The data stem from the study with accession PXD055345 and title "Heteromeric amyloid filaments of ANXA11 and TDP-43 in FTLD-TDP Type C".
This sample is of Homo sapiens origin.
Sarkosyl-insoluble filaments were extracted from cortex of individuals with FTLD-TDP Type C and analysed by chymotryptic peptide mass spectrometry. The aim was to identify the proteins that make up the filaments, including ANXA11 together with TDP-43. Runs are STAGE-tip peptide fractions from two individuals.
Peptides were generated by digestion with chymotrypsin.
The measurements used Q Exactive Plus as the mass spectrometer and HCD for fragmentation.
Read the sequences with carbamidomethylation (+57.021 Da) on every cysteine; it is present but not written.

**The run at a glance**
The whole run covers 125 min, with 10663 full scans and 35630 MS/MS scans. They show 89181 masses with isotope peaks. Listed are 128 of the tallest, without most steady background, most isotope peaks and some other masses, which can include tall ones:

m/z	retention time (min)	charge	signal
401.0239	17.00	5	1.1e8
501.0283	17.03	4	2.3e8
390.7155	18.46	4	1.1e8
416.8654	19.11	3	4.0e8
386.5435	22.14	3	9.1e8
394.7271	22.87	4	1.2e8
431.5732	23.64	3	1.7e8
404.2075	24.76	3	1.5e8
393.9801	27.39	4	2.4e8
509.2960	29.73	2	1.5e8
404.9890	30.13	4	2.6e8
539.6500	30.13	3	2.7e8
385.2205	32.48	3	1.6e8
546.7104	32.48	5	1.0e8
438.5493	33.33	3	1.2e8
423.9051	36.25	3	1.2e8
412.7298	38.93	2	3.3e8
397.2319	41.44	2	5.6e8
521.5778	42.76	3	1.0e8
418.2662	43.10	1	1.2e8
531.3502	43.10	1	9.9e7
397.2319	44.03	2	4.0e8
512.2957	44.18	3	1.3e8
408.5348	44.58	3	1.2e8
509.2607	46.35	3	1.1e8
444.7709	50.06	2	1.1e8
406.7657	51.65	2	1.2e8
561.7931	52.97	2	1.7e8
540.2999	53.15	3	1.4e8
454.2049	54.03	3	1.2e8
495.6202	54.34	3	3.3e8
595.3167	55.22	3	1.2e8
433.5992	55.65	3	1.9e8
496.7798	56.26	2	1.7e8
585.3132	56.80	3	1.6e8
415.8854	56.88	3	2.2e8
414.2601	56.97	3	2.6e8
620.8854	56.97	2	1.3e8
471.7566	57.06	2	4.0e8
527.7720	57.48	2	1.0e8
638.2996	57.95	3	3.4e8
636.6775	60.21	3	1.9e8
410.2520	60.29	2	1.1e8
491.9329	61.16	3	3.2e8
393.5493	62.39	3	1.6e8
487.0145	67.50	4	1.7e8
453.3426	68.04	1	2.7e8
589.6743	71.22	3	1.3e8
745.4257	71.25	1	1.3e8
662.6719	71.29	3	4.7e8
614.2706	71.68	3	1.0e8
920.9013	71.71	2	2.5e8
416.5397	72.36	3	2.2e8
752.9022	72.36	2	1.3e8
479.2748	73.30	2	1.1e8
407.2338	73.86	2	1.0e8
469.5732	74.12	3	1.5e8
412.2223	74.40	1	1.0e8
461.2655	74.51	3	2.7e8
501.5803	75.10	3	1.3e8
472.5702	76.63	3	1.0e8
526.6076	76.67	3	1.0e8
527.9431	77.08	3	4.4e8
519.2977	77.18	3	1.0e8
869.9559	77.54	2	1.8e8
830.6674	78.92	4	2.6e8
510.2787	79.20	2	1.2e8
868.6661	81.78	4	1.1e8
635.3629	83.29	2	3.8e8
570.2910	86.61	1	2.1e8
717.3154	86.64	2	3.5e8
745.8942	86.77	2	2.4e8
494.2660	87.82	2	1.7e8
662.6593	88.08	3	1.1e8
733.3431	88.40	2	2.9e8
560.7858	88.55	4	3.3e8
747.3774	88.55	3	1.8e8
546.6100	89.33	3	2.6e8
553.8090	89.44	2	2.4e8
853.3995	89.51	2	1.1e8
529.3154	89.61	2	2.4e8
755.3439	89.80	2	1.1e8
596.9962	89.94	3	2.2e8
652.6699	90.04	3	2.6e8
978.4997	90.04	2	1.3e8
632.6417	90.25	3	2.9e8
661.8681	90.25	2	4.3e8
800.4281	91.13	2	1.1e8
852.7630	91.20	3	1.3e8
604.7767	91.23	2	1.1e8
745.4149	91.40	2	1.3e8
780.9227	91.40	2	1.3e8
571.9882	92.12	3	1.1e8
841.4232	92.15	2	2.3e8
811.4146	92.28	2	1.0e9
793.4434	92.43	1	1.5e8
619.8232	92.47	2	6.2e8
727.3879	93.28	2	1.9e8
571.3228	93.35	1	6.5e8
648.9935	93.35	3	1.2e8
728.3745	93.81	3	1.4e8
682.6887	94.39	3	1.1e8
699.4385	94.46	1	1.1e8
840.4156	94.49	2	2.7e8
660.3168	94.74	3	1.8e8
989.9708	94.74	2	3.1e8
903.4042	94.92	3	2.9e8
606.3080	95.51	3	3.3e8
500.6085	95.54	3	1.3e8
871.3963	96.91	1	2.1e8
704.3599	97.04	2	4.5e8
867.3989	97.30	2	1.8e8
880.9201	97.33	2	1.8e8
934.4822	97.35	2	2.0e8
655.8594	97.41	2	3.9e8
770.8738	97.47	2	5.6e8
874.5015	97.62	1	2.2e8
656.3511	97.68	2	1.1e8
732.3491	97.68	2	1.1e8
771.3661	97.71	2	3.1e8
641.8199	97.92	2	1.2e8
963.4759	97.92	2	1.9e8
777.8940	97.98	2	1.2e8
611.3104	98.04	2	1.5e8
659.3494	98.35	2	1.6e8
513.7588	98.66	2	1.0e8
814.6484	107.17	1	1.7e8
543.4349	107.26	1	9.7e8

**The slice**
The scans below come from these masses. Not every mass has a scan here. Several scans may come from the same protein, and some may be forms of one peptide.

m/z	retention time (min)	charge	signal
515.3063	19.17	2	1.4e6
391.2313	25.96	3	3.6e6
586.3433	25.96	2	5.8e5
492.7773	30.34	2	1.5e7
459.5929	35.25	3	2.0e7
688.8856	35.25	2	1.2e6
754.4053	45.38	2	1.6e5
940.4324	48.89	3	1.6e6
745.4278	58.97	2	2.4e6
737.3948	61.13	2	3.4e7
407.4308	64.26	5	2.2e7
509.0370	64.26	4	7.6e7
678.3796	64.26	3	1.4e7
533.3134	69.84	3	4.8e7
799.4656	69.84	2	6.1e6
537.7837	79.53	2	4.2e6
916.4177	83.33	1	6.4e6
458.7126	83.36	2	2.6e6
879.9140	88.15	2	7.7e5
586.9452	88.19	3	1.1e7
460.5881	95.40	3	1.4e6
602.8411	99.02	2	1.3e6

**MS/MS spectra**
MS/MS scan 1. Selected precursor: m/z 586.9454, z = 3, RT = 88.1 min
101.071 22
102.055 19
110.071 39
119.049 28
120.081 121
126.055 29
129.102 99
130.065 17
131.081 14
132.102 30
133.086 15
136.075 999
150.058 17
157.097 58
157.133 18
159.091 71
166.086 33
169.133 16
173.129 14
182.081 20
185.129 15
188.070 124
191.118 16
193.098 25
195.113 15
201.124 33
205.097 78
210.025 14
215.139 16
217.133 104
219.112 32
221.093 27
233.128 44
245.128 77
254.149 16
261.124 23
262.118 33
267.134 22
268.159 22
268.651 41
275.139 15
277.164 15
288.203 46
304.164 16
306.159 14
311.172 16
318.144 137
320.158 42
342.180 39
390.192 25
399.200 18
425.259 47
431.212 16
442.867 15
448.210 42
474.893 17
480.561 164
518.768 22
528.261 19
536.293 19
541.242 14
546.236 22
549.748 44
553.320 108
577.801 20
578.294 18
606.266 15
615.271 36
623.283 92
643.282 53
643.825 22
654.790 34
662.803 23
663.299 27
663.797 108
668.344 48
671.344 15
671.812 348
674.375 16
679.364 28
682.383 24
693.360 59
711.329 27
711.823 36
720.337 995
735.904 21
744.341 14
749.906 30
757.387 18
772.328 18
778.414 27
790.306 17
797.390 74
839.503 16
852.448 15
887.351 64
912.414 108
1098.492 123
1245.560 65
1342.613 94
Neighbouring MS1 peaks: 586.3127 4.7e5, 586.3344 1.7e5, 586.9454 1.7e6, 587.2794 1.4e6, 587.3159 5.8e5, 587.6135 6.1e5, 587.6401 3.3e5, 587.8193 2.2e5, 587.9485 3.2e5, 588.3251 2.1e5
Proposed peptide: VGYPPFWDEDQHRL (high, 99%)
Source protein: Calcium/calmodulin-dependent protein kinase type II subunit alpha (CAMK2A, Q9UQM7) (or a close relative)
Identified fragments: 136.075 [immonium Y], 720.337 [y11²⁺], 671.812 [y10²⁺], 480.561 [y11³⁺], 318.144 [int(GYP)], 1098.492 [y8], 120.081 [immonium F], 553.320 [y4], 912.414 [y7], 217.133 [int(PF-CO)], 129.102 [a2], 1342.613 [y10], 623.283 [y9²⁺], 245.128 [int(PF)], 797.390 [y6], 159.091 [immonium W], 1245.560 [y9], 157.097 [b2], 643.282 [int(PPFWD)], 668.344 [y5], 425.259 [y3], 288.203 [y2], 549.748 [y8²⁺], 233.128 [int(YP-CO)], 320.158 [b3], 268.651 [y4-NH3²⁺], 342.180 [int(PPF)], 110.071 [immonium H], 711.823 [y11-NH3²⁺], 132.102 [y1], 711.329 [y11-H2O²⁺], 663.299 [y10-NH3²⁺], 221.093 [int(GY)], 193.098 [int(GY-CO)], 390.192 [y6-H2O²⁺], 261.124 [int(YP)], 662.803 [y10-H2O²⁺], 101.071 [immonium Q], 546.236 [int(PFWD)], 528.261 [int(PPFW)], 536.293 [y4-NH3], 102.055 [immonium E], 399.200 [y6²⁺], 772.328 [int(PPFWDE)], 790.306 [int(PFWDED)], 195.113 [int(PP)], 277.164 [y4²⁺], 541.242 [y8-NH3²⁺]

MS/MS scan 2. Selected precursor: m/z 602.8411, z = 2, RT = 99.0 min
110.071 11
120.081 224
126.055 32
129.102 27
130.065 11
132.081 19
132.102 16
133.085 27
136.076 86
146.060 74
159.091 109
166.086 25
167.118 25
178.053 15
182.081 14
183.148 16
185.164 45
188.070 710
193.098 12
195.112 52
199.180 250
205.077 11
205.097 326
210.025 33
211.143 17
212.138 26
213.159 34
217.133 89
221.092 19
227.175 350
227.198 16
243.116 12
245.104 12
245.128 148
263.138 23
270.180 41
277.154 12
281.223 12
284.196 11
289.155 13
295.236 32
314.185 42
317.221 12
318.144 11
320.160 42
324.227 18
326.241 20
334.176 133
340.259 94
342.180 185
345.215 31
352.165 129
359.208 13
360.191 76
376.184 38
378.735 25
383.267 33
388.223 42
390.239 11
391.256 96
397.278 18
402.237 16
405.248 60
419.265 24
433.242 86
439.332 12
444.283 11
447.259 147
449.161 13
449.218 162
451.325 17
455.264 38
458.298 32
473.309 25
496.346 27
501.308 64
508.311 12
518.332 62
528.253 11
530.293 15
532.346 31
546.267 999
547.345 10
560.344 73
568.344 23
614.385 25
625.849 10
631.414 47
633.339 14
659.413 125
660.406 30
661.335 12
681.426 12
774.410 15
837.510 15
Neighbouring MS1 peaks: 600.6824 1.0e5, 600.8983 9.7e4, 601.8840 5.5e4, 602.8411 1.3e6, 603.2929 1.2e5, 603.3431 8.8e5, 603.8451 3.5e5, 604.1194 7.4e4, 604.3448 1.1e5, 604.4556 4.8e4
Proposed peptide: ILLVGYPPFW (high, 99%)
Source protein: Calcium/calmodulin-dependent protein kinase type II subunit alpha (CAMK2A, Q9UQM7) (or a close relative)
Identified fragments: 546.267 [y4], 227.175 [b2], 205.097 [y1], 199.180 [a2], 120.081 [immonium F], 342.180 [int(PPF)], 449.218 [y3], 245.128 [int(PF)], 352.165 [y2], 659.413 [b6], 159.091 [immonium W], 340.259 [b3], 217.133 [int(PF-CO)], 136.076 [immonium Y], 433.242 [int(LVGY)], 195.112 [int(PP)], 631.414 [a6], 185.164 [int(LV-CO)], 320.160 [int(VGY)], 270.180 [int(LVG)], 213.159 [int(LV)], 383.267 [int(LLVG)], 496.346 [b5], 167.118 [int(PP-CO)], 326.241 [int(LLV)], 221.092 [int(GY)], 193.098 [int(GY-CO)], 439.332 [b4], 318.144 [int(GYP)]

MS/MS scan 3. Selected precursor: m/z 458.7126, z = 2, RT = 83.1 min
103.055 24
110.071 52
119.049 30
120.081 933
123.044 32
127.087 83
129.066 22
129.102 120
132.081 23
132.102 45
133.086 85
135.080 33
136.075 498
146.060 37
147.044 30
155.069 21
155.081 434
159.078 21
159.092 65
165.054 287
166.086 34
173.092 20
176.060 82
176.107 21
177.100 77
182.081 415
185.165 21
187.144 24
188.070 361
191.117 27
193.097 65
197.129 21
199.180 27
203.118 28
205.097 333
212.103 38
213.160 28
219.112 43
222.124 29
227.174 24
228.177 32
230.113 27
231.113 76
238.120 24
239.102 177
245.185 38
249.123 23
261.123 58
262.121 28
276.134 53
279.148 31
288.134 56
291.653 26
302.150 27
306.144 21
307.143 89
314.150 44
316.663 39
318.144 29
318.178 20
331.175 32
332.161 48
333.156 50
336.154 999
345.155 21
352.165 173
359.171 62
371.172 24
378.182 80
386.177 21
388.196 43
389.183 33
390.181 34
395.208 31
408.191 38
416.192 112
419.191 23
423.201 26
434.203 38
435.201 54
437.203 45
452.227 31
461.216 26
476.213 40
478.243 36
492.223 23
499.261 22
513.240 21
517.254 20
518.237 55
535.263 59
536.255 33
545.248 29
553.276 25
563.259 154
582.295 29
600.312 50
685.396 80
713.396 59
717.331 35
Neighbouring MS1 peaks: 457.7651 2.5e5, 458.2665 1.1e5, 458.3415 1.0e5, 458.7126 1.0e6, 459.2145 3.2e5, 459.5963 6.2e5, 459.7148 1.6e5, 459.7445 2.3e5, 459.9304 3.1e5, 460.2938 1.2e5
Proposed peptide: FGFAGTPGY (high, 99%)
Source protein: Calcium/calmodulin-dependent protein kinase type II subunit alpha (CAMK2A, Q9UQM7) (or a close relative)
Identified fragments: 336.154 [y3], 120.081 [immonium F], 136.075 [immonium Y], 155.081 [int(PG)], 182.081 [y1], 205.097 [b2], 239.102 [y2], 352.165 [b3], 563.259 [b6-H2O], 127.087 [int(PG-CO)], 177.100 [a2], 276.134 [int(GFA)], 333.156 [int(GFAG)], 437.203 [y4], 219.112 [int(FA)], 476.213 [y5-H2O], 212.103 [int(AGT-H2O)], 717.331 [b8-H2O], 395.208 [a4], 318.144 [y3-H2O], 191.117 [int(FA-CO)], 230.113 [int(AGT)], 423.201 [b4], 419.191 [y4-H2O], 129.066 [int(AG)], 159.078 [int(GT)]

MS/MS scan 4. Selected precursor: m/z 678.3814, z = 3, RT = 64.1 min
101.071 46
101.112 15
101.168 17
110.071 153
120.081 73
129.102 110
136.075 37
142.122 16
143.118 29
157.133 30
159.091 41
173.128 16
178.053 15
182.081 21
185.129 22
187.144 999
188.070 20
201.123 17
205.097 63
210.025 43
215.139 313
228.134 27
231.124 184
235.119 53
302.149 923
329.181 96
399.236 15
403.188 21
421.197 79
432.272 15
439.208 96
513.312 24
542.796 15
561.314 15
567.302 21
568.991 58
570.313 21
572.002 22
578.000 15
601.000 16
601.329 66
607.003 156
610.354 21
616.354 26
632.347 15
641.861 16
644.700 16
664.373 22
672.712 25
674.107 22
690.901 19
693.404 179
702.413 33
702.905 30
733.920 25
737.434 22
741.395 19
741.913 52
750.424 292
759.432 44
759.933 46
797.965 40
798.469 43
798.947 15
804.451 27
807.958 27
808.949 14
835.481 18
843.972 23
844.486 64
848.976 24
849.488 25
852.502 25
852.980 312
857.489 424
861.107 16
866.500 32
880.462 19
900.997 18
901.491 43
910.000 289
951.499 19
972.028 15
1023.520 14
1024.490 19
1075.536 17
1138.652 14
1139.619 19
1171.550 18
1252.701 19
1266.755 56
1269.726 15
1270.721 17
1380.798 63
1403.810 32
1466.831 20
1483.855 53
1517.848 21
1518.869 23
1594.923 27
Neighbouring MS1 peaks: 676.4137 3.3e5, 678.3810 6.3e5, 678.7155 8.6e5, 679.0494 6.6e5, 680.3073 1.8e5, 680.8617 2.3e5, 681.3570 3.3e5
Proposed peptide: TINPSKRITAAEALKHPW (high, 98%)
Source protein: Calcium/calmodulin-dependent protein kinase type II subunit alpha (CAMK2A, Q9UQM7)
Identified fragments: 187.144 [a2], 302.149 [y2], 857.489 [b16-H2O²⁺], 215.139 [b2], 852.980 [y15²⁺], 910.000 [y16²⁺], 607.003 [y16³⁺], 110.071 [immonium H], 439.208 [y3], 329.181 [b3], 421.197 [y3-H2O], 205.097 [y1], 568.991 [y15³⁺], 235.119 [int(HP)], 901.491 [y16-NH3²⁺], 798.469 [b15²⁺ 13C], 159.091 [immonium W], 797.965 [b15²⁺], 866.500 [b16²⁺], 157.133 [int(AL-CO)], 804.451 [y14²⁺], 1594.923 [b15], 228.134 [int(IN)], 733.920 [b14²⁺], 843.972 [y15-H2O²⁺], 185.129 [int(AL)], 567.302 [y4], 1466.831 [b14], 951.499 [y8], 880.462 [y7], 900.997 [y16-H2O²⁺], 641.861 [b12²⁺], 644.700 [y17³⁺], 399.236 [b7²⁺]

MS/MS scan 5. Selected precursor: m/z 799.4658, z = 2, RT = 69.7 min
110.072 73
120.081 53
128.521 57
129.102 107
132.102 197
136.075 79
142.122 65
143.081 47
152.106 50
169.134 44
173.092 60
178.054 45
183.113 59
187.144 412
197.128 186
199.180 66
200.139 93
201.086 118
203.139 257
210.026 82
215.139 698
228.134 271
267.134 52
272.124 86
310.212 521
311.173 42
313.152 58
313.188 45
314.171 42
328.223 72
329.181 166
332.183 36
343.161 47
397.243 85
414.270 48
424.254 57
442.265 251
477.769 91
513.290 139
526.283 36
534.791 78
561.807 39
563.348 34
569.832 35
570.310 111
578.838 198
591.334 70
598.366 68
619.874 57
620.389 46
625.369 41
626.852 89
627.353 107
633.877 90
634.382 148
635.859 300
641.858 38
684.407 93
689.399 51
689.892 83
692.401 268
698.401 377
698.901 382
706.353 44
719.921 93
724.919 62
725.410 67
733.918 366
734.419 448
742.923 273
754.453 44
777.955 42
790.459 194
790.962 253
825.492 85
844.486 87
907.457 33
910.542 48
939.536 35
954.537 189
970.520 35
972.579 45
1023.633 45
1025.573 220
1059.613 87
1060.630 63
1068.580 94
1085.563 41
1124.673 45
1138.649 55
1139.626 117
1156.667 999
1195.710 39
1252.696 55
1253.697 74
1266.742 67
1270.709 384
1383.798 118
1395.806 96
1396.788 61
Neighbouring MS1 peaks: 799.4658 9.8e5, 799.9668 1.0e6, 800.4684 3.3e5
Proposed peptide: LTINPSKRITAAEAL (high, 99%)
Source protein: Calcium/calmodulin-dependent protein kinase type II subunit alpha (CAMK2A, Q9UQM7)
Identified fragments: 1156.667 [y11], 215.139 [b2], 310.212 [b3-H2O], 734.419 [y14-NH3²⁺], 187.144 [a2], 1270.709 [y12], 698.901 [b13²⁺ 13C], 698.401 [b13²⁺], 733.918 [b14²⁺], 635.859 [y12²⁺], 742.923 [y14²⁺], 228.134 [int(IN)], 692.401 [y13²⁺], 203.139 [y2], 790.962 [precursor-NH3²⁺], 442.265 [b4], 578.838 [y11²⁺], 132.102 [y1], 790.459 [precursor-H2O²⁺], 197.128 [b2-H2O], 329.181 [int(TIN)], 201.086 [int(AE)], 1383.798 [y13], 1139.626 [y11-NH3], 627.353 [y12-NH3²⁺], 1395.806 [b13], 200.139 [int(IN-CO)], 633.877 [b12²⁺], 626.852 [y12-H2O²⁺], 1059.613 [y10], 844.486 [y8], 272.124 [int(AAE)], 689.892 [b13-NH3²⁺], 1253.697 [y12-NH3], 328.223 [b3], 598.366 [b11²⁺], 725.410 [b14-NH3²⁺], 1266.742 [b12], 724.919 [b14-H2O²⁺], 173.092 [int(TA)], 424.254 [b4-H2O], 1252.696 [y12-H2O], 1138.649 [y11-H2O], 689.399 [b13-H2O²⁺], 910.542 [b8], 414.270 [a4], 343.161 [int(AAEA)], 143.081 [int(AA)], 972.579 [y9], 1023.633 [b9], 1124.673 [b10], 313.188 [int(PSK)], 754.453 [b7], 314.171 [y3-H2O], 311.173 [int(TIN-H2O)], 625.369 [b12-NH3²⁺], 1195.710 [b11], 332.183 [y3], 569.832 [y11-H2O²⁺]

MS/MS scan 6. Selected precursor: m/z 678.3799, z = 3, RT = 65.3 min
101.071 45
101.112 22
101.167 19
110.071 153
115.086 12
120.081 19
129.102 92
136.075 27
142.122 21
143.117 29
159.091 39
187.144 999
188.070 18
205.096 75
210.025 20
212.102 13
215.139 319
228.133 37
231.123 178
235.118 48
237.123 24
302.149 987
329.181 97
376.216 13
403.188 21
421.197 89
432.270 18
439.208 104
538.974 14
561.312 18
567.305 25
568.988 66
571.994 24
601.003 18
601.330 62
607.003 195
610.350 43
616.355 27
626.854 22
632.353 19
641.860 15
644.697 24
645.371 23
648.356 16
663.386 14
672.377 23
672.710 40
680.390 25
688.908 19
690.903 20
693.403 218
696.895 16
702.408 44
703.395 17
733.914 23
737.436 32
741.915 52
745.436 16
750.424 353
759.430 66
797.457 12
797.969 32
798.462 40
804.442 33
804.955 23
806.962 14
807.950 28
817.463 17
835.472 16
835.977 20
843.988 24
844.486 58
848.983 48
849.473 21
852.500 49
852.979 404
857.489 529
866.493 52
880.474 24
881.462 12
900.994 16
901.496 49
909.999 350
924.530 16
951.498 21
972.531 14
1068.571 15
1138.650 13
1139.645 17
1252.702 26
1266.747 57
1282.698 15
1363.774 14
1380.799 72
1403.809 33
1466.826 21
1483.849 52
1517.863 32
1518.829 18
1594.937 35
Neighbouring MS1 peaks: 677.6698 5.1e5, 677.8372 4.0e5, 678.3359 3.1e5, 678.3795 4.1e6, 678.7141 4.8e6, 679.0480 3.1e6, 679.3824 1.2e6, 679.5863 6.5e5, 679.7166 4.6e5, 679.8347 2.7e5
The same precursor as scan 4. Recurring here: that scan's y7, y8, y14²⁺, y15²⁺, y15³⁺, y16²⁺, y16³⁺ and y17³⁺.
Proposed peptide: TINPSKRITAAEALKHPW (high, 99%)
Source protein: Calcium/calmodulin-dependent protein kinase type II subunit alpha (CAMK2A, Q9UQM7)
Identified fragments: 187.144 [a2], 302.149 [y2], 857.489 [b16-H2O²⁺], 852.979 [y15²⁺], 909.999 [y16²⁺], 215.139 [b2], 607.003 [y16³⁺], 110.071 [immonium H], 439.208 [y3], 329.181 [b3], 421.197 [y3-H2O], 205.096 [y1], 568.988 [y15³⁺], 866.493 [b16²⁺], 901.496 [y16-NH3²⁺], 235.118 [int(HP)], 672.710 [precursor-NH3³⁺], 159.091 [immonium W], 228.133 [int(IN)], 1594.937 [b15], 804.442 [y14²⁺], 797.969 [b15²⁺], 680.390 [y5], 567.305 [y4], 880.474 [y7], 644.697 [y17³⁺], 843.988 [y15-H2O²⁺], 733.914 [b14²⁺], 672.377 [precursor-H2O³⁺], 1466.826 [b14], 951.498 [y8], 900.994 [y16-H2O²⁺], 696.895 [y12²⁺], 1282.698 [b12], 641.860 [b12²⁺], 376.216 [y6²⁺], 212.102 [int(NP)], 797.457 [b7]

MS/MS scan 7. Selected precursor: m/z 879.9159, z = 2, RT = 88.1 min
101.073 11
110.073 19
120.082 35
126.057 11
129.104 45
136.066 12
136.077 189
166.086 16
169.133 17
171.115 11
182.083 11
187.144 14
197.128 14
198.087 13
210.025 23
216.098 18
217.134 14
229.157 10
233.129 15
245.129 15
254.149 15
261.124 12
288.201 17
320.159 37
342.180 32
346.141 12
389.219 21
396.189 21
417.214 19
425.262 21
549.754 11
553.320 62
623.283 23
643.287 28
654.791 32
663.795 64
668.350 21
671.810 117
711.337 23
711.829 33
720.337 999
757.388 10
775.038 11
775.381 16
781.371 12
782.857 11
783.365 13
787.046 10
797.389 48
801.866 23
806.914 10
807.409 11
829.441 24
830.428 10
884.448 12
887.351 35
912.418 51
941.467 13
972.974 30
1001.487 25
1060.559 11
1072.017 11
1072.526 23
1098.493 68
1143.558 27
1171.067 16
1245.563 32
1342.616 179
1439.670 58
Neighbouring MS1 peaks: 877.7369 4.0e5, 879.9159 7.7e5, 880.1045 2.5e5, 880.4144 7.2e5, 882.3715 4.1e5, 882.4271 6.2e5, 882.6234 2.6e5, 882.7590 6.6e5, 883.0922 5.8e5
Same neutral mass as scan 1, at another charge and at about the same time. Recurring here: that scan's y7, y8, y8²⁺, y9, y9²⁺, y10, y10²⁺ and y11²⁺.
Proposed peptide: VGYPPFWDEDQHRL (high, 99%)
Source protein: Calcium/calmodulin-dependent protein kinase type II subunit alpha (CAMK2A, Q9UQM7) (or a close relative)
Identified fragments: 720.337 [y11²⁺], 136.077 [immonium Y], 1342.616 [y10], 671.810 [y10²⁺], 1098.493 [y8], 553.320 [y4], 1439.670 [y11], 912.418 [y7], 797.389 [y6], 129.104 [a2], 320.159 [b3], 120.082 [immonium F], 711.829 [y11-NH3²⁺], 1245.563 [y9], 342.180 [int(PPF)], 643.287 [int(PPFWD)], 623.283 [y9²⁺], 711.337 [y11-H2O²⁺], 801.866 [y12²⁺], 668.350 [y5], 425.262 [y3], 389.219 [a4], 110.073 [immonium H], 417.214 [b4], 288.201 [y2], 233.129 [int(YP-CO)], 245.129 [int(PF)], 217.134 [int(PF-CO)], 261.124 [int(YP)], 549.754 [y8²⁺]

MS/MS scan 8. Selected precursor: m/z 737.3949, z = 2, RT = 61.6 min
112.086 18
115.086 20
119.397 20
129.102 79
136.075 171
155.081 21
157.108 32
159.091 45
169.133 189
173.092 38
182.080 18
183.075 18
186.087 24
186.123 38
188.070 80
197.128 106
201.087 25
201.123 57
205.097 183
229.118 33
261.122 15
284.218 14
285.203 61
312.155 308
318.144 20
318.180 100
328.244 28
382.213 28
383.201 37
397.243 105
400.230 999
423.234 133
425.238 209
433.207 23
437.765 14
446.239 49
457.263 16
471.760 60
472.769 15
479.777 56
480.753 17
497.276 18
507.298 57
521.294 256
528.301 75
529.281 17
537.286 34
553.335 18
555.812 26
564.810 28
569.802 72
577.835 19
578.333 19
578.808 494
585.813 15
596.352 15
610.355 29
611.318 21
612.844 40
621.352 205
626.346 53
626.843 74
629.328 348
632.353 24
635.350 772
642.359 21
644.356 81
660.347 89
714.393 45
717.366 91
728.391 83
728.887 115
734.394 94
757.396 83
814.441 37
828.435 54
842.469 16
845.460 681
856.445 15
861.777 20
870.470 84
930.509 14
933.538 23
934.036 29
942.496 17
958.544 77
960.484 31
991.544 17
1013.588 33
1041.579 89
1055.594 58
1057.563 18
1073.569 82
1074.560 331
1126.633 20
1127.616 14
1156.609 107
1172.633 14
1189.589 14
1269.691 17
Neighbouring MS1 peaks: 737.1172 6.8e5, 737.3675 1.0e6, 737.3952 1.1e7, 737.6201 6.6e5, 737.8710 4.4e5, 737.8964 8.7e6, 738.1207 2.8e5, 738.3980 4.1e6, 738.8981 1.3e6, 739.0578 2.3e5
Proposed peptide: RKDPYGKPVDIW (low, 50%) / RKDPYGKPVDLW (low, 50%)
The sequence fits with Ile and with Leu.
Source protein: Calcium/calmodulin-dependent protein kinase type II subunit alpha (CAMK2A, Q9UQM7) (or a close relative)
Identified fragments under the best match: 400.230 [b3], 635.350 [b11²⁺], 845.460 [b7], 578.808 [b10²⁺], 629.328 [y5], 1074.560 [y9], 312.155 [int(PVD)], 521.294 [b9²⁺], 425.238 [int(PVDI)], 169.133 [int(PV-CO)], 205.097 [y1], 136.075 [immonium Y], 423.234 [b7²⁺], 728.887 [precursor-NH3²⁺], 1156.609 [b10], 197.128 [int(PV)], 318.180 [y2], 717.366 [b6], 1041.579 [b9], 660.347 [b5], 728.391 [precursor-H2O²⁺], 626.843 [b11-H2O²⁺ 13C], 569.802 [b10-H2O²⁺], 285.203 [b2], 471.760 [b8²⁺], 201.123 [int(DI-CO)], 828.435 [b7-NH3], 626.346 [b11-H2O²⁺], 446.239 [int(PYGK)], 159.091 [immonium W], 186.123 [int(GK)], 383.201 [b3-NH3], 814.441 [y7], 1013.588 [a9], 229.118 [int(DI)], 960.484 [y8-NH3], 632.353 [a5], 433.207 [y3], 611.318 [y5-H2O], 642.359 [int(PYGKPV)], 318.144 [int(PYG)], 112.086 [immonium R-NH3], 1269.691 [b11], 261.122 [int(PY)], 1189.589 [y10]

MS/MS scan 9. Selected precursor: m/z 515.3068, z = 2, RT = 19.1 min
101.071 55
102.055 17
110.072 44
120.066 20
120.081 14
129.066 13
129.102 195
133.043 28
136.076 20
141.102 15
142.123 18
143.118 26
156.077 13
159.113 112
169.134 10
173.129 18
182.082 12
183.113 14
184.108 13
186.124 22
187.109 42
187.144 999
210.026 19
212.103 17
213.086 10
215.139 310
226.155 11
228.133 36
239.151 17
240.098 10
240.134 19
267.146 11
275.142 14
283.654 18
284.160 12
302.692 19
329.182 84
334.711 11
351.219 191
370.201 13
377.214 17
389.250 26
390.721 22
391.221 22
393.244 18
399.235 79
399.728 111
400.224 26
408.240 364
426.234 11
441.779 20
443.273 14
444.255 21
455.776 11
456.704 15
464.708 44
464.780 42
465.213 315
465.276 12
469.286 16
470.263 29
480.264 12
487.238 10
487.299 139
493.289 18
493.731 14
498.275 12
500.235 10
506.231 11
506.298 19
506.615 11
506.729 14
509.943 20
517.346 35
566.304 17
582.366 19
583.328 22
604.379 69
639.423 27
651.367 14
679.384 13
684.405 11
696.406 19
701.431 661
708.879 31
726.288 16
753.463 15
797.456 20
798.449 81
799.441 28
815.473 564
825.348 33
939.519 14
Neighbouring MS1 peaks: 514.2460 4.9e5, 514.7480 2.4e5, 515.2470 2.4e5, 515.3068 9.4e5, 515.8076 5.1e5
Compared with scan 6, the neutral mass is about 1003.52 Da lighter. Shared peaks include that scan's b2, b3 and b7. Shifted by that mass, divided by the ion's charge: that scan's y15²⁺ to 351.219 (y6²⁺ here), y16²⁺ to 408.240 (y7²⁺ here).
Proposed peptide: TINPSKRIT (high, 99%)
Source protein: Calcium/calmodulin-dependent protein kinase type II subunit alpha (CAMK2A, Q9UQM7)
Identified fragments: 187.144 [a2], 701.431 [y6], 815.473 [y7], 408.240 [y7²⁺], 215.139 [b2], 351.219 [y6²⁺], 399.728 [y7-NH3²⁺], 329.182 [b3], 798.449 [y7-NH3], 399.235 [b7²⁺], 604.379 [y5], 464.780 [y8²⁺], 228.133 [int(IN)], 517.346 [y4], 389.250 [y3], 391.221 [b7-NH3²⁺ 13C], 390.721 [b7-NH3²⁺], 797.456 [b7], 120.066 [y1], 506.298 [precursor-H2O²⁺], 302.692 [y5²⁺], 102.055 [y1-H2O], 212.103 [int(NP)], 469.286 [int(PSKR)], 184.108 [int(NP-CO)], 426.234 [b4], 684.405 [y6-NH3], 455.776 [b8²⁺]

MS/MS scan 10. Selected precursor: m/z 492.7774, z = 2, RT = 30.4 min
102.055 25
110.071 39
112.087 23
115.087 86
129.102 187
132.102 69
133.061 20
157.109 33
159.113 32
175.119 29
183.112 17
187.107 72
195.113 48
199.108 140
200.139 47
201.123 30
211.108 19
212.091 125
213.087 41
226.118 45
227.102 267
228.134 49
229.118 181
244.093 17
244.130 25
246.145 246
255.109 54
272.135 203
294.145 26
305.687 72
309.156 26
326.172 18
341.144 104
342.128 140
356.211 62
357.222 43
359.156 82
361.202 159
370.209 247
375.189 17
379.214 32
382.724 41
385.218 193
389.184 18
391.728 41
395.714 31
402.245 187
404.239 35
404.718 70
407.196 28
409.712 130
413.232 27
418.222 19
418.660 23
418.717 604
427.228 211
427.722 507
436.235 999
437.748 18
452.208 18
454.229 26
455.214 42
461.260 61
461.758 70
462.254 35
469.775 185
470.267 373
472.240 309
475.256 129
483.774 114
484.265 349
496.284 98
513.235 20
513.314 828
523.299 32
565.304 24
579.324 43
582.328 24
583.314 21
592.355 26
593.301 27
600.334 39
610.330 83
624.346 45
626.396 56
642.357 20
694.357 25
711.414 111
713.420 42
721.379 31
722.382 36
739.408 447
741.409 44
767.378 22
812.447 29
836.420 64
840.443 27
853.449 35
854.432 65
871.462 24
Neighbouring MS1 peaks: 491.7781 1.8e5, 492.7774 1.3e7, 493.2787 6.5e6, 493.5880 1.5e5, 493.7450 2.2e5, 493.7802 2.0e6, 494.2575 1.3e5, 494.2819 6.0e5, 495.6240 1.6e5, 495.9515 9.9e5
Proposed peptide: RDLKPENL (low, 45%) / RDLKPENI (very low, 15%) / RDIKPENL (very low, 15%) / RDIKPENI (very low, 15%)
The sequence fits with Ile and with Leu.
Source protein: Calcium/calmodulin-dependent protein kinase type II subunit alpha (CAMK2A, Q9UQM7) (or a close relative)
Identified fragments under the best match: 513.314 [b4], 418.717 [b7-NH3²⁺], 739.408 [b6], 484.265 [precursor-NH3²⁺], 472.240 [y4], 227.102 [int(PE)], 370.209 [b6²⁺], 246.145 [y2], 427.228 [b7²⁺], 272.135 [b2], 385.218 [b3], 229.118 [y2-NH3], 361.202 [b6-H2O²⁺], 199.108 [int(PE-CO)], 483.774 [precursor-H2O²⁺], 711.414 [a6], 341.144 [int(PEN)], 496.284 [b4-NH3], 305.687 [b5²⁺], 132.102 [y1], 836.420 [b7-NH3], 255.109 [b2-NH3], 228.134 [y2-H2O], 357.222 [a3], 455.214 [y4-NH3], 713.420 [y6], 600.334 [y5], 722.382 [b6-NH3], 853.449 [b7], 592.355 [b5-H2O], 454.229 [y4-H2O], 102.055 [immonium E], 582.328 [y5-H2O], 112.087 [immonium R-NH3], 583.314 [y5-NH3], 418.222 [b7-H2O²⁺], 244.093 [int(EN)], 375.189 [y3]

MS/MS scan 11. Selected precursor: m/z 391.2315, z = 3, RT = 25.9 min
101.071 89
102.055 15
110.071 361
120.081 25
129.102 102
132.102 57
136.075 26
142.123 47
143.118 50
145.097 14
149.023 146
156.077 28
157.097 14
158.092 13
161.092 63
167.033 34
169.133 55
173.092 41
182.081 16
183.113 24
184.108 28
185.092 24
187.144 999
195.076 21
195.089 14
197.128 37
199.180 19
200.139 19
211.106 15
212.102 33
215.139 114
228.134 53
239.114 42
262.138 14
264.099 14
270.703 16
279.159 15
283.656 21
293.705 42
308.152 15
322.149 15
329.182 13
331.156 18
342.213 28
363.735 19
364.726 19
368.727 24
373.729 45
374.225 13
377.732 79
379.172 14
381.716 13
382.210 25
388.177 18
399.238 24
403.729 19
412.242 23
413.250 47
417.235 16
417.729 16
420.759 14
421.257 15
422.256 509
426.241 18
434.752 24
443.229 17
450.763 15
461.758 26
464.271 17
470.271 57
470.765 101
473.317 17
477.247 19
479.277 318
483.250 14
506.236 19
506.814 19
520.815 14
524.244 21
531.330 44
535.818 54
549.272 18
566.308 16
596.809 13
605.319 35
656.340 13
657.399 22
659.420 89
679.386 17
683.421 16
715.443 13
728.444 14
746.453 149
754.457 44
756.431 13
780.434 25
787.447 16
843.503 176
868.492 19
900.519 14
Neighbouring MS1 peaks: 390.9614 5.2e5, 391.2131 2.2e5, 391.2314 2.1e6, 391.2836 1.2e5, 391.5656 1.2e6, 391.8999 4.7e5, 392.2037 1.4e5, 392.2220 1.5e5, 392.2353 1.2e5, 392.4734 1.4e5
Against scan 9, this peptide measures about 142.07 Da heavier. The peaks in common include that scan's b2, b3 and b7²⁺. Moved by the same mass, divided by the ion's charge: that scan's y1 to 262.138 (y3 here), y3 to 531.330 (y5 here), y4 to 659.420 (y6 here), y5 to 746.453 (y7 here), y5²⁺ to 373.729 (y7²⁺ here).
Proposed peptide: TINPSKRITAA (high, 99%)
Source protein: Calcium/calmodulin-dependent protein kinase type II subunit alpha (CAMK2A, Q9UQM7)
Identified fragments: 187.144 [a2], 422.256 [y8²⁺], 479.277 [y9²⁺], 843.503 [y8], 746.453 [y7], 215.139 [b2], 470.765 [y9-NH3²⁺], 659.420 [y6], 161.092 [y2], 470.271 [y9-H2O²⁺], 535.818 [y10²⁺], 228.134 [int(IN)], 413.250 [y8-H2O²⁺], 373.729 [y7²⁺], 531.330 [y5], 173.092 [int(TA)], 197.128 [b2-H2O], 212.102 [int(NP)], 184.108 [int(NP-CO)], 780.434 [b7-NH3], 399.238 [b7²⁺], 185.092 [int(PS)], 364.726 [y7-H2O²⁺], 200.139 [int(IN-CO)], 683.421 [int(PSKRIT)], 157.097 [int(PS-CO)], 262.138 [y3], 728.444 [y7-H2O], 145.097 [int(TA-CO)], 329.182 [b3]

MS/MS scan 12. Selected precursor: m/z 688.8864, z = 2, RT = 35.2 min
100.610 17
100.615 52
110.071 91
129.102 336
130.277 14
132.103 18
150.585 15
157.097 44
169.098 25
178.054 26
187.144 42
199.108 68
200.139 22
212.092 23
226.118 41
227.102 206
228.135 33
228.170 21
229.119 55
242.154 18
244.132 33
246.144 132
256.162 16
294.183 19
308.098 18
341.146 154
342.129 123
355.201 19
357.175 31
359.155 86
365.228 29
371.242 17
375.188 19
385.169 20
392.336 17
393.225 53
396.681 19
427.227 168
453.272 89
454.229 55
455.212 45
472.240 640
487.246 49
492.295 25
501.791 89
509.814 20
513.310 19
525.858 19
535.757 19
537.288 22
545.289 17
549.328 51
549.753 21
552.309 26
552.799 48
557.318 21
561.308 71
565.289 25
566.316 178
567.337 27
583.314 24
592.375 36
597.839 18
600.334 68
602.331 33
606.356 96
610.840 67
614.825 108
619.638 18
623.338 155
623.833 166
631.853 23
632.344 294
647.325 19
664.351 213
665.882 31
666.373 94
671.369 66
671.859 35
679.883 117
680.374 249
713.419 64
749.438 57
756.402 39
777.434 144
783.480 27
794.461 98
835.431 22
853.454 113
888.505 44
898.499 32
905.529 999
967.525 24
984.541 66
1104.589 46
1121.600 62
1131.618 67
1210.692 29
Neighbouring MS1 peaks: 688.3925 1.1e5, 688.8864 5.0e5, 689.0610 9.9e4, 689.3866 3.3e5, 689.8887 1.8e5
Proposed peptide: GVVHRDLKPENL (fairly high, 85%) / GVVHRDLKPENI (very low, 10%)
The sequence fits with Ile and with Leu.
Source protein: Calcium/calmodulin-dependent protein kinase type II subunit alpha (CAMK2A, Q9UQM7) (or a close relative)
Identified fragments under the best match: 905.529 [b8], 472.240 [y4], 129.102 [a2], 680.374 [precursor-NH3²⁺], 664.351 [b6], 227.102 [int(PE)], 566.316 [b10²⁺], 623.833 [b11²⁺ 13C], 623.338 [b11²⁺], 341.146 [int(PEN)], 777.434 [b7], 246.144 [y2], 679.883 [precursor-H2O²⁺], 614.825 [b11-NH3²⁺], 110.071 [immonium H], 453.272 [b8²⁺], 501.791 [b9²⁺], 561.308 [y9²⁺], 600.334 [y5], 199.108 [int(PE-CO)], 610.840 [y10²⁺], 1131.618 [b10], 984.541 [y8], 713.419 [y6], 1121.600 [y9], 749.438 [a7], 229.119 [y2-NH3], 454.229 [y4-H2O], 393.225 [b4], 549.328 [b5], 552.799 [y9-NH3²⁺], 1104.589 [y9-NH3], 455.212 [y4-NH3], 157.097 [b2], 888.505 [b8-NH3], 602.331 [y10-NH3²⁺], 228.135 [y2-H2O], 357.175 [y3-H2O], 365.228 [a4], 552.309 [y9-H2O²⁺], 583.314 [y5-NH3], 967.525 [y8-NH3], 557.318 [b10-H2O²⁺], 228.170 [a3], 513.310 [int(RDLK)], 647.325 [b6-NH3], 375.188 [y3], 132.103 [y1], 256.162 [b3]

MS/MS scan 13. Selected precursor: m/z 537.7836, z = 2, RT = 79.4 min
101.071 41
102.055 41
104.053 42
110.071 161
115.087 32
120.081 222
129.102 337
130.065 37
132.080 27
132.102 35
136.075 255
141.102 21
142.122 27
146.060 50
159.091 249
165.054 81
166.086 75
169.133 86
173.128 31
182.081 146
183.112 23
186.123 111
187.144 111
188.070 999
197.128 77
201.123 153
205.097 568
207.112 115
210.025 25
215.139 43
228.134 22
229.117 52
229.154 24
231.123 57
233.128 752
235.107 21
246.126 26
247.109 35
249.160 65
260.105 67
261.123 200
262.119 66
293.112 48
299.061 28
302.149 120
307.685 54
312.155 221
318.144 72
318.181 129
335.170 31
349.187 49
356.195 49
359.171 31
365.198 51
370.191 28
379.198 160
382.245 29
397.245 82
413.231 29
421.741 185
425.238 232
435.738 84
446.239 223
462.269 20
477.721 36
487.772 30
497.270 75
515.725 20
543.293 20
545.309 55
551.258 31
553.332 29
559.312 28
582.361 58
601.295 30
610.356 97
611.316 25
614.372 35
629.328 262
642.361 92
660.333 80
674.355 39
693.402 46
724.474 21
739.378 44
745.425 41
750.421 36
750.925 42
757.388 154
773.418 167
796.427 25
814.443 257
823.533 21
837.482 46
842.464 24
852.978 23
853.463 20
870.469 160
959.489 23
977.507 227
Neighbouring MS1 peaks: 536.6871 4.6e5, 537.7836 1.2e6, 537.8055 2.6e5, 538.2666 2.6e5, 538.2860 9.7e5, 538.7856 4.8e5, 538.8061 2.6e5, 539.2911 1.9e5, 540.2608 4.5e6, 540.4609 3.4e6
Proposed peptide: PYGKPVDIW (low, 50%) / PYGKPVDLW (low, 50%)
The sequence fits with Ile and with Leu.
Source protein: Calcium/calmodulin-dependent protein kinase type II subunit alpha (CAMK2A, Q9UQM7) (or a close relative)
Identified fragments under the best match: 233.128 [a2], 205.097 [y1], 629.328 [y5], 814.443 [y7], 136.075 [immonium Y], 159.091 [immonium W], 425.238 [int(PVDI)], 977.507 [y8], 446.239 [b4], 312.155 [int(PVD)], 261.123 [b2], 379.198 [b7²⁺], 870.469 [b8], 757.388 [b7], 201.123 [int(DI-CO)], 318.181 [y2], 186.123 [int(GK)], 642.361 [b6], 169.133 [int(PV-CO)], 435.738 [b8²⁺], 197.128 [int(PV)], 318.144 [b3], 229.117 [int(DI)], 349.187 [int(YGK)], 739.378 [b7-H2O], 382.245 [int(GKPV)], 370.191 [b7-H2O²⁺], 796.427 [y7-H2O], 611.316 [y5-H2O], 959.489 [y8-H2O], 543.293 [b5]

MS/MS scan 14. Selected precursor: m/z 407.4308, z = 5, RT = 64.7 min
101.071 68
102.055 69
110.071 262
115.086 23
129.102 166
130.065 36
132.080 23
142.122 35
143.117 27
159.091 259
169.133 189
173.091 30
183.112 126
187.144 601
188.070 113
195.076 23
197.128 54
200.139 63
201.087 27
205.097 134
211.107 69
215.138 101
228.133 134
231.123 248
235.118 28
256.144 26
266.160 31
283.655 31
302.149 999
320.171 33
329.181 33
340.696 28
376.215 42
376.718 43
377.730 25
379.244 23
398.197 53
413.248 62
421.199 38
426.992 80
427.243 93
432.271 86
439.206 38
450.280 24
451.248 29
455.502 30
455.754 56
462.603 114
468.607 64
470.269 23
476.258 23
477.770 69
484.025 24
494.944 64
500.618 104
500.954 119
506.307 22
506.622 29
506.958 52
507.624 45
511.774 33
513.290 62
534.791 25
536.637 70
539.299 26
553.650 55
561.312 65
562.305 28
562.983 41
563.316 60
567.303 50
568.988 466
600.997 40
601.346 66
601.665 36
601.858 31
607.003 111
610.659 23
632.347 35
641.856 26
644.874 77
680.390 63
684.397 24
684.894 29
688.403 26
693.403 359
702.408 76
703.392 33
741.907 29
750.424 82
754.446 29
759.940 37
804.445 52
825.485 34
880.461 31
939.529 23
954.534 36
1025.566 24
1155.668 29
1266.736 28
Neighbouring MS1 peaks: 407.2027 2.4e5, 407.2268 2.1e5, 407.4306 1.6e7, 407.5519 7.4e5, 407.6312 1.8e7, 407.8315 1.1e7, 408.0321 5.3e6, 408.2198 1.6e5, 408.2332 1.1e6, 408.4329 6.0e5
Same neutral mass as scan 6, at another charge. The peaks in common include scan 6's y3, y4, y5, y6²⁺, y7, y14²⁺, y15³⁺ and y16³⁺.
Proposed peptide: TINPSKRITAAEALKHPW (high, 98%)
Source protein: Calcium/calmodulin-dependent protein kinase type II subunit alpha (CAMK2A, Q9UQM7)
Identified fragments: 302.149 [y2], 187.144 [a2], 568.988 [y15³⁺], 110.071 [immonium H], 159.091 [immonium W], 205.097 [y1], 228.133 [int(IN)], 607.003 [y16³⁺], 215.138 [b2], 536.637 [y14³⁺], 102.055 [immonium E], 200.139 [int(IN-CO)], 680.390 [y5], 197.128 [b2-H2O], 804.445 [y14²⁺], 567.303 [y4], 507.624 [y13³⁺], 376.215 [y6²⁺], 439.206 [y3], 421.199 [y3-H2O], 329.181 [b3], 511.774 [y9²⁺], 266.160 [int(KH)], 880.461 [y7], 173.091 [int(TA)], 235.118 [int(HP)], 562.305 [y10²⁺], 340.696 [y5²⁺], 201.087 [int(AE)], 641.856 [b12²⁺], 450.280 [int(ALKH)], 379.244 [int(LKH)], 476.258 [y8²⁺], 506.307 [b9²⁺]

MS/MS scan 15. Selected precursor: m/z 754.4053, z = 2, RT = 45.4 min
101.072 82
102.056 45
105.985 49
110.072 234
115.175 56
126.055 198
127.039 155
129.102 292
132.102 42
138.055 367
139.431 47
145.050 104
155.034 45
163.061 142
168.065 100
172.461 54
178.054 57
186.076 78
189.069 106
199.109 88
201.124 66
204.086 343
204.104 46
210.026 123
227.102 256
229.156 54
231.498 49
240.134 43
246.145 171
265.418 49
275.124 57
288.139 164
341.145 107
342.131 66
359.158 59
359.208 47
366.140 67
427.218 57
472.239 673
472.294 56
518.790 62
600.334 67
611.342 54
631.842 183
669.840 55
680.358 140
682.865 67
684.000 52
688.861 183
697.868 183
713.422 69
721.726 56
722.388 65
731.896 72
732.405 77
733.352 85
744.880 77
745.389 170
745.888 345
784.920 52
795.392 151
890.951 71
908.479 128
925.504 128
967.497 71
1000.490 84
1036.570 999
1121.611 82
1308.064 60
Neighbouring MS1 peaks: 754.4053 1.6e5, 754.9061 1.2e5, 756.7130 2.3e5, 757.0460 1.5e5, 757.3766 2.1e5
Against scan 12, this peptide measures about 131.04 Da heavier. The peaks in common include scan 12's y1, y2, y4, y5, y6 and y9. Shifted by that mass: that scan's b2 to 288.139 (b3 here), b5 to 680.358 (b6 here), b6 to 795.392 (b7 here), b7 to 908.479 (b8 here), b8 to 1036.570 (b9 here).
Proposed peptide: MGVVHRDLKPENL (high, 99%)
Source protein: Calcium/calmodulin-dependent protein kinase type II subunit alpha (CAMK2A, Q9UQM7) (or a close relative)
Identified fragments: 1036.570 [b9], 472.239 [y4], 745.888 [precursor-NH3²⁺], 227.102 [int(PE)], 110.072 [immonium H], 631.842 [b11²⁺], 688.861 [b12²⁺], 246.145 [y2], 745.389 [precursor-H2O²⁺], 288.139 [b3], 795.392 [b7], 680.358 [b6], 908.479 [b8], 341.145 [int(PEN)], 189.069 [b2], 199.109 [int(PE-CO)], 1121.611 [y9], 713.422 [y6], 600.334 [y5], 518.790 [b9²⁺], 102.056 [immonium E], 132.102 [y1]

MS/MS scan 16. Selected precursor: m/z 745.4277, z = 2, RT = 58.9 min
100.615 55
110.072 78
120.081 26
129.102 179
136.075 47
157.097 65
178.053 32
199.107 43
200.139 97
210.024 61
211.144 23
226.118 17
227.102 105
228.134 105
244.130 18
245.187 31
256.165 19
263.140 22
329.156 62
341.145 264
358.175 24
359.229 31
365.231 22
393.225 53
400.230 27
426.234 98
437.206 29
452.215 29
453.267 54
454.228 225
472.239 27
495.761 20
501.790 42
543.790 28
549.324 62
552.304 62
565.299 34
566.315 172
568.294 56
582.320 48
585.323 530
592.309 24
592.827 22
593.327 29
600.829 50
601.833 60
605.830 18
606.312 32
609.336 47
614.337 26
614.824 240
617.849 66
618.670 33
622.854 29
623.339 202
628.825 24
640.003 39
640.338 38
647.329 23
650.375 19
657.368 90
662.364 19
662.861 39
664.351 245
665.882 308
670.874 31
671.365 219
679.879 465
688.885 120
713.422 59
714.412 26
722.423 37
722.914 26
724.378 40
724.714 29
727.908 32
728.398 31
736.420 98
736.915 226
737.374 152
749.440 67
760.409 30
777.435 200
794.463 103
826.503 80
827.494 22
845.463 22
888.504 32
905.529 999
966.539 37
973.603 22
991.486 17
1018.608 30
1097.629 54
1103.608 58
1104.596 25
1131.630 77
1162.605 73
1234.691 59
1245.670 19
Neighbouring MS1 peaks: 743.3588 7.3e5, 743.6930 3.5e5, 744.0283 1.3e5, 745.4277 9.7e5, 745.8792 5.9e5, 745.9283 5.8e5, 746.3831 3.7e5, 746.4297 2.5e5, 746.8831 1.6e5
Relative to scan 12, this peptide measures about 113.08 Da heavier. The peaks in common include scan 12's b6, b7, b8, b8²⁺, b9²⁺, b10, b10²⁺ and b11²⁺. Shifted by that mass: that scan's y1 to 245.187 (y2 here), y2 to 359.229 (y3 here), y4 to 585.323 (y5 here), y5 to 713.422 (y6 here), y6 to 826.503 (y7 here).
Proposed peptide: GVVHRDLKPENLL (fairly high, 85%) / GVVHRDLKPENIL (very low, 10%)
The sequence fits with Ile and with Leu.
Source protein: Calcium/calmodulin-dependent protein kinase type II subunit alpha (CAMK2A, Q9UQM7) (or a close relative)
Identified fragments under the best match: 905.529 [b8], 585.323 [y5], 679.879 [b12²⁺], 341.145 [int(PEN)], 664.351 [b6], 614.824 [b11-NH3²⁺], 736.915 [precursor-NH3²⁺], 454.228 [int(PENL)], 671.365 [b12-NH3²⁺], 623.339 [b11²⁺], 777.435 [b7], 129.102 [a2], 566.315 [b10²⁺], 227.102 [int(PE)], 228.134 [int(NL)], 736.420 [precursor-H2O²⁺], 200.139 [int(NL-CO)], 826.503 [y7], 110.072 [immonium H], 1131.630 [b10], 749.440 [a7], 617.849 [y10²⁺], 157.097 [b2], 549.324 [b5], 713.422 [y6], 1234.691 [y10], 568.294 [y5-NH3], 1097.629 [y9], 453.267 [b8²⁺], 393.225 [b4], 609.336 [y10-NH3²⁺], 199.107 [int(PE-CO)], 501.790 [b9²⁺], 888.504 [b8-NH3], 359.229 [y3], 245.187 [y2], 670.874 [b12-H2O²⁺], 760.409 [b7-NH3], 614.337 [b11-H2O²⁺], 647.329 [b6-NH3], 365.231 [a4], 256.165 [b3], 1245.670 [b11]

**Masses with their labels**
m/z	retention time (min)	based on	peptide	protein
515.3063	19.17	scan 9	TINPSKRIT	CAMK2A
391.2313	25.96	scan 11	TINPSKRITAA	CAMK2A
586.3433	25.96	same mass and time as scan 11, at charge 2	TINPSKRITAA	CAMK2A
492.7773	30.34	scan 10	RDLKPENL (I or L uncertain)	CAMK2A (or a close relative)
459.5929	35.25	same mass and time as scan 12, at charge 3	GVVHRDLKPENL	CAMK2A (or a close relative)
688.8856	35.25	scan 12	GVVHRDLKPENL	CAMK2A (or a close relative)
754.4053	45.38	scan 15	MGVVHRDLKPENL	CAMK2A (or a close relative)
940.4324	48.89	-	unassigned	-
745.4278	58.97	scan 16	GVVHRDLKPENLL	CAMK2A (or a close relative)
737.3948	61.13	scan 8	RKDPYGKPVDIW (I or L uncertain)	CAMK2A (or a close relative)
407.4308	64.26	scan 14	TINPSKRITAAEALKHPW	CAMK2A
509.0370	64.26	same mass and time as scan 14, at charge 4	TINPSKRITAAEALKHPW	CAMK2A
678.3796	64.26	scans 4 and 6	TINPSKRITAAEALKHPW	CAMK2A
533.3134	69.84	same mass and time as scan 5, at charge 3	LTINPSKRITAAEAL	CAMK2A
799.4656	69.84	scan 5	LTINPSKRITAAEAL	CAMK2A
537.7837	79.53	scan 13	PYGKPVDIW (I or L uncertain)	CAMK2A (or a close relative)
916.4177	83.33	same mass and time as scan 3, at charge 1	FGFAGTPGY	CAMK2A (or a close relative)
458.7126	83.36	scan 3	FGFAGTPGY	CAMK2A (or a close relative)
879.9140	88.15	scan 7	VGYPPFWDEDQHRL	CAMK2A (or a close relative)
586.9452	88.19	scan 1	VGYPPFWDEDQHRL	CAMK2A (or a close relative)
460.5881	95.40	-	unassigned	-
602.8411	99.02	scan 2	ILLVGYPPFW	CAMK2A (or a close relative)

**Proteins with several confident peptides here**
- Scans 1, 2, 3, 4, 5, 6, 7, 8, 9, 10, 11, 12, 13, 14, 15 and 16: 13 peptides of Calcium/calmodulin-dependent protein kinase type II subunit alpha (CAMK2A, Q9UQM7). These scans cover residues 129-142, 171-179, 186-197, 205-221 and 252-270 of its 478 residues. 9 of the peptides could also come from a close relative.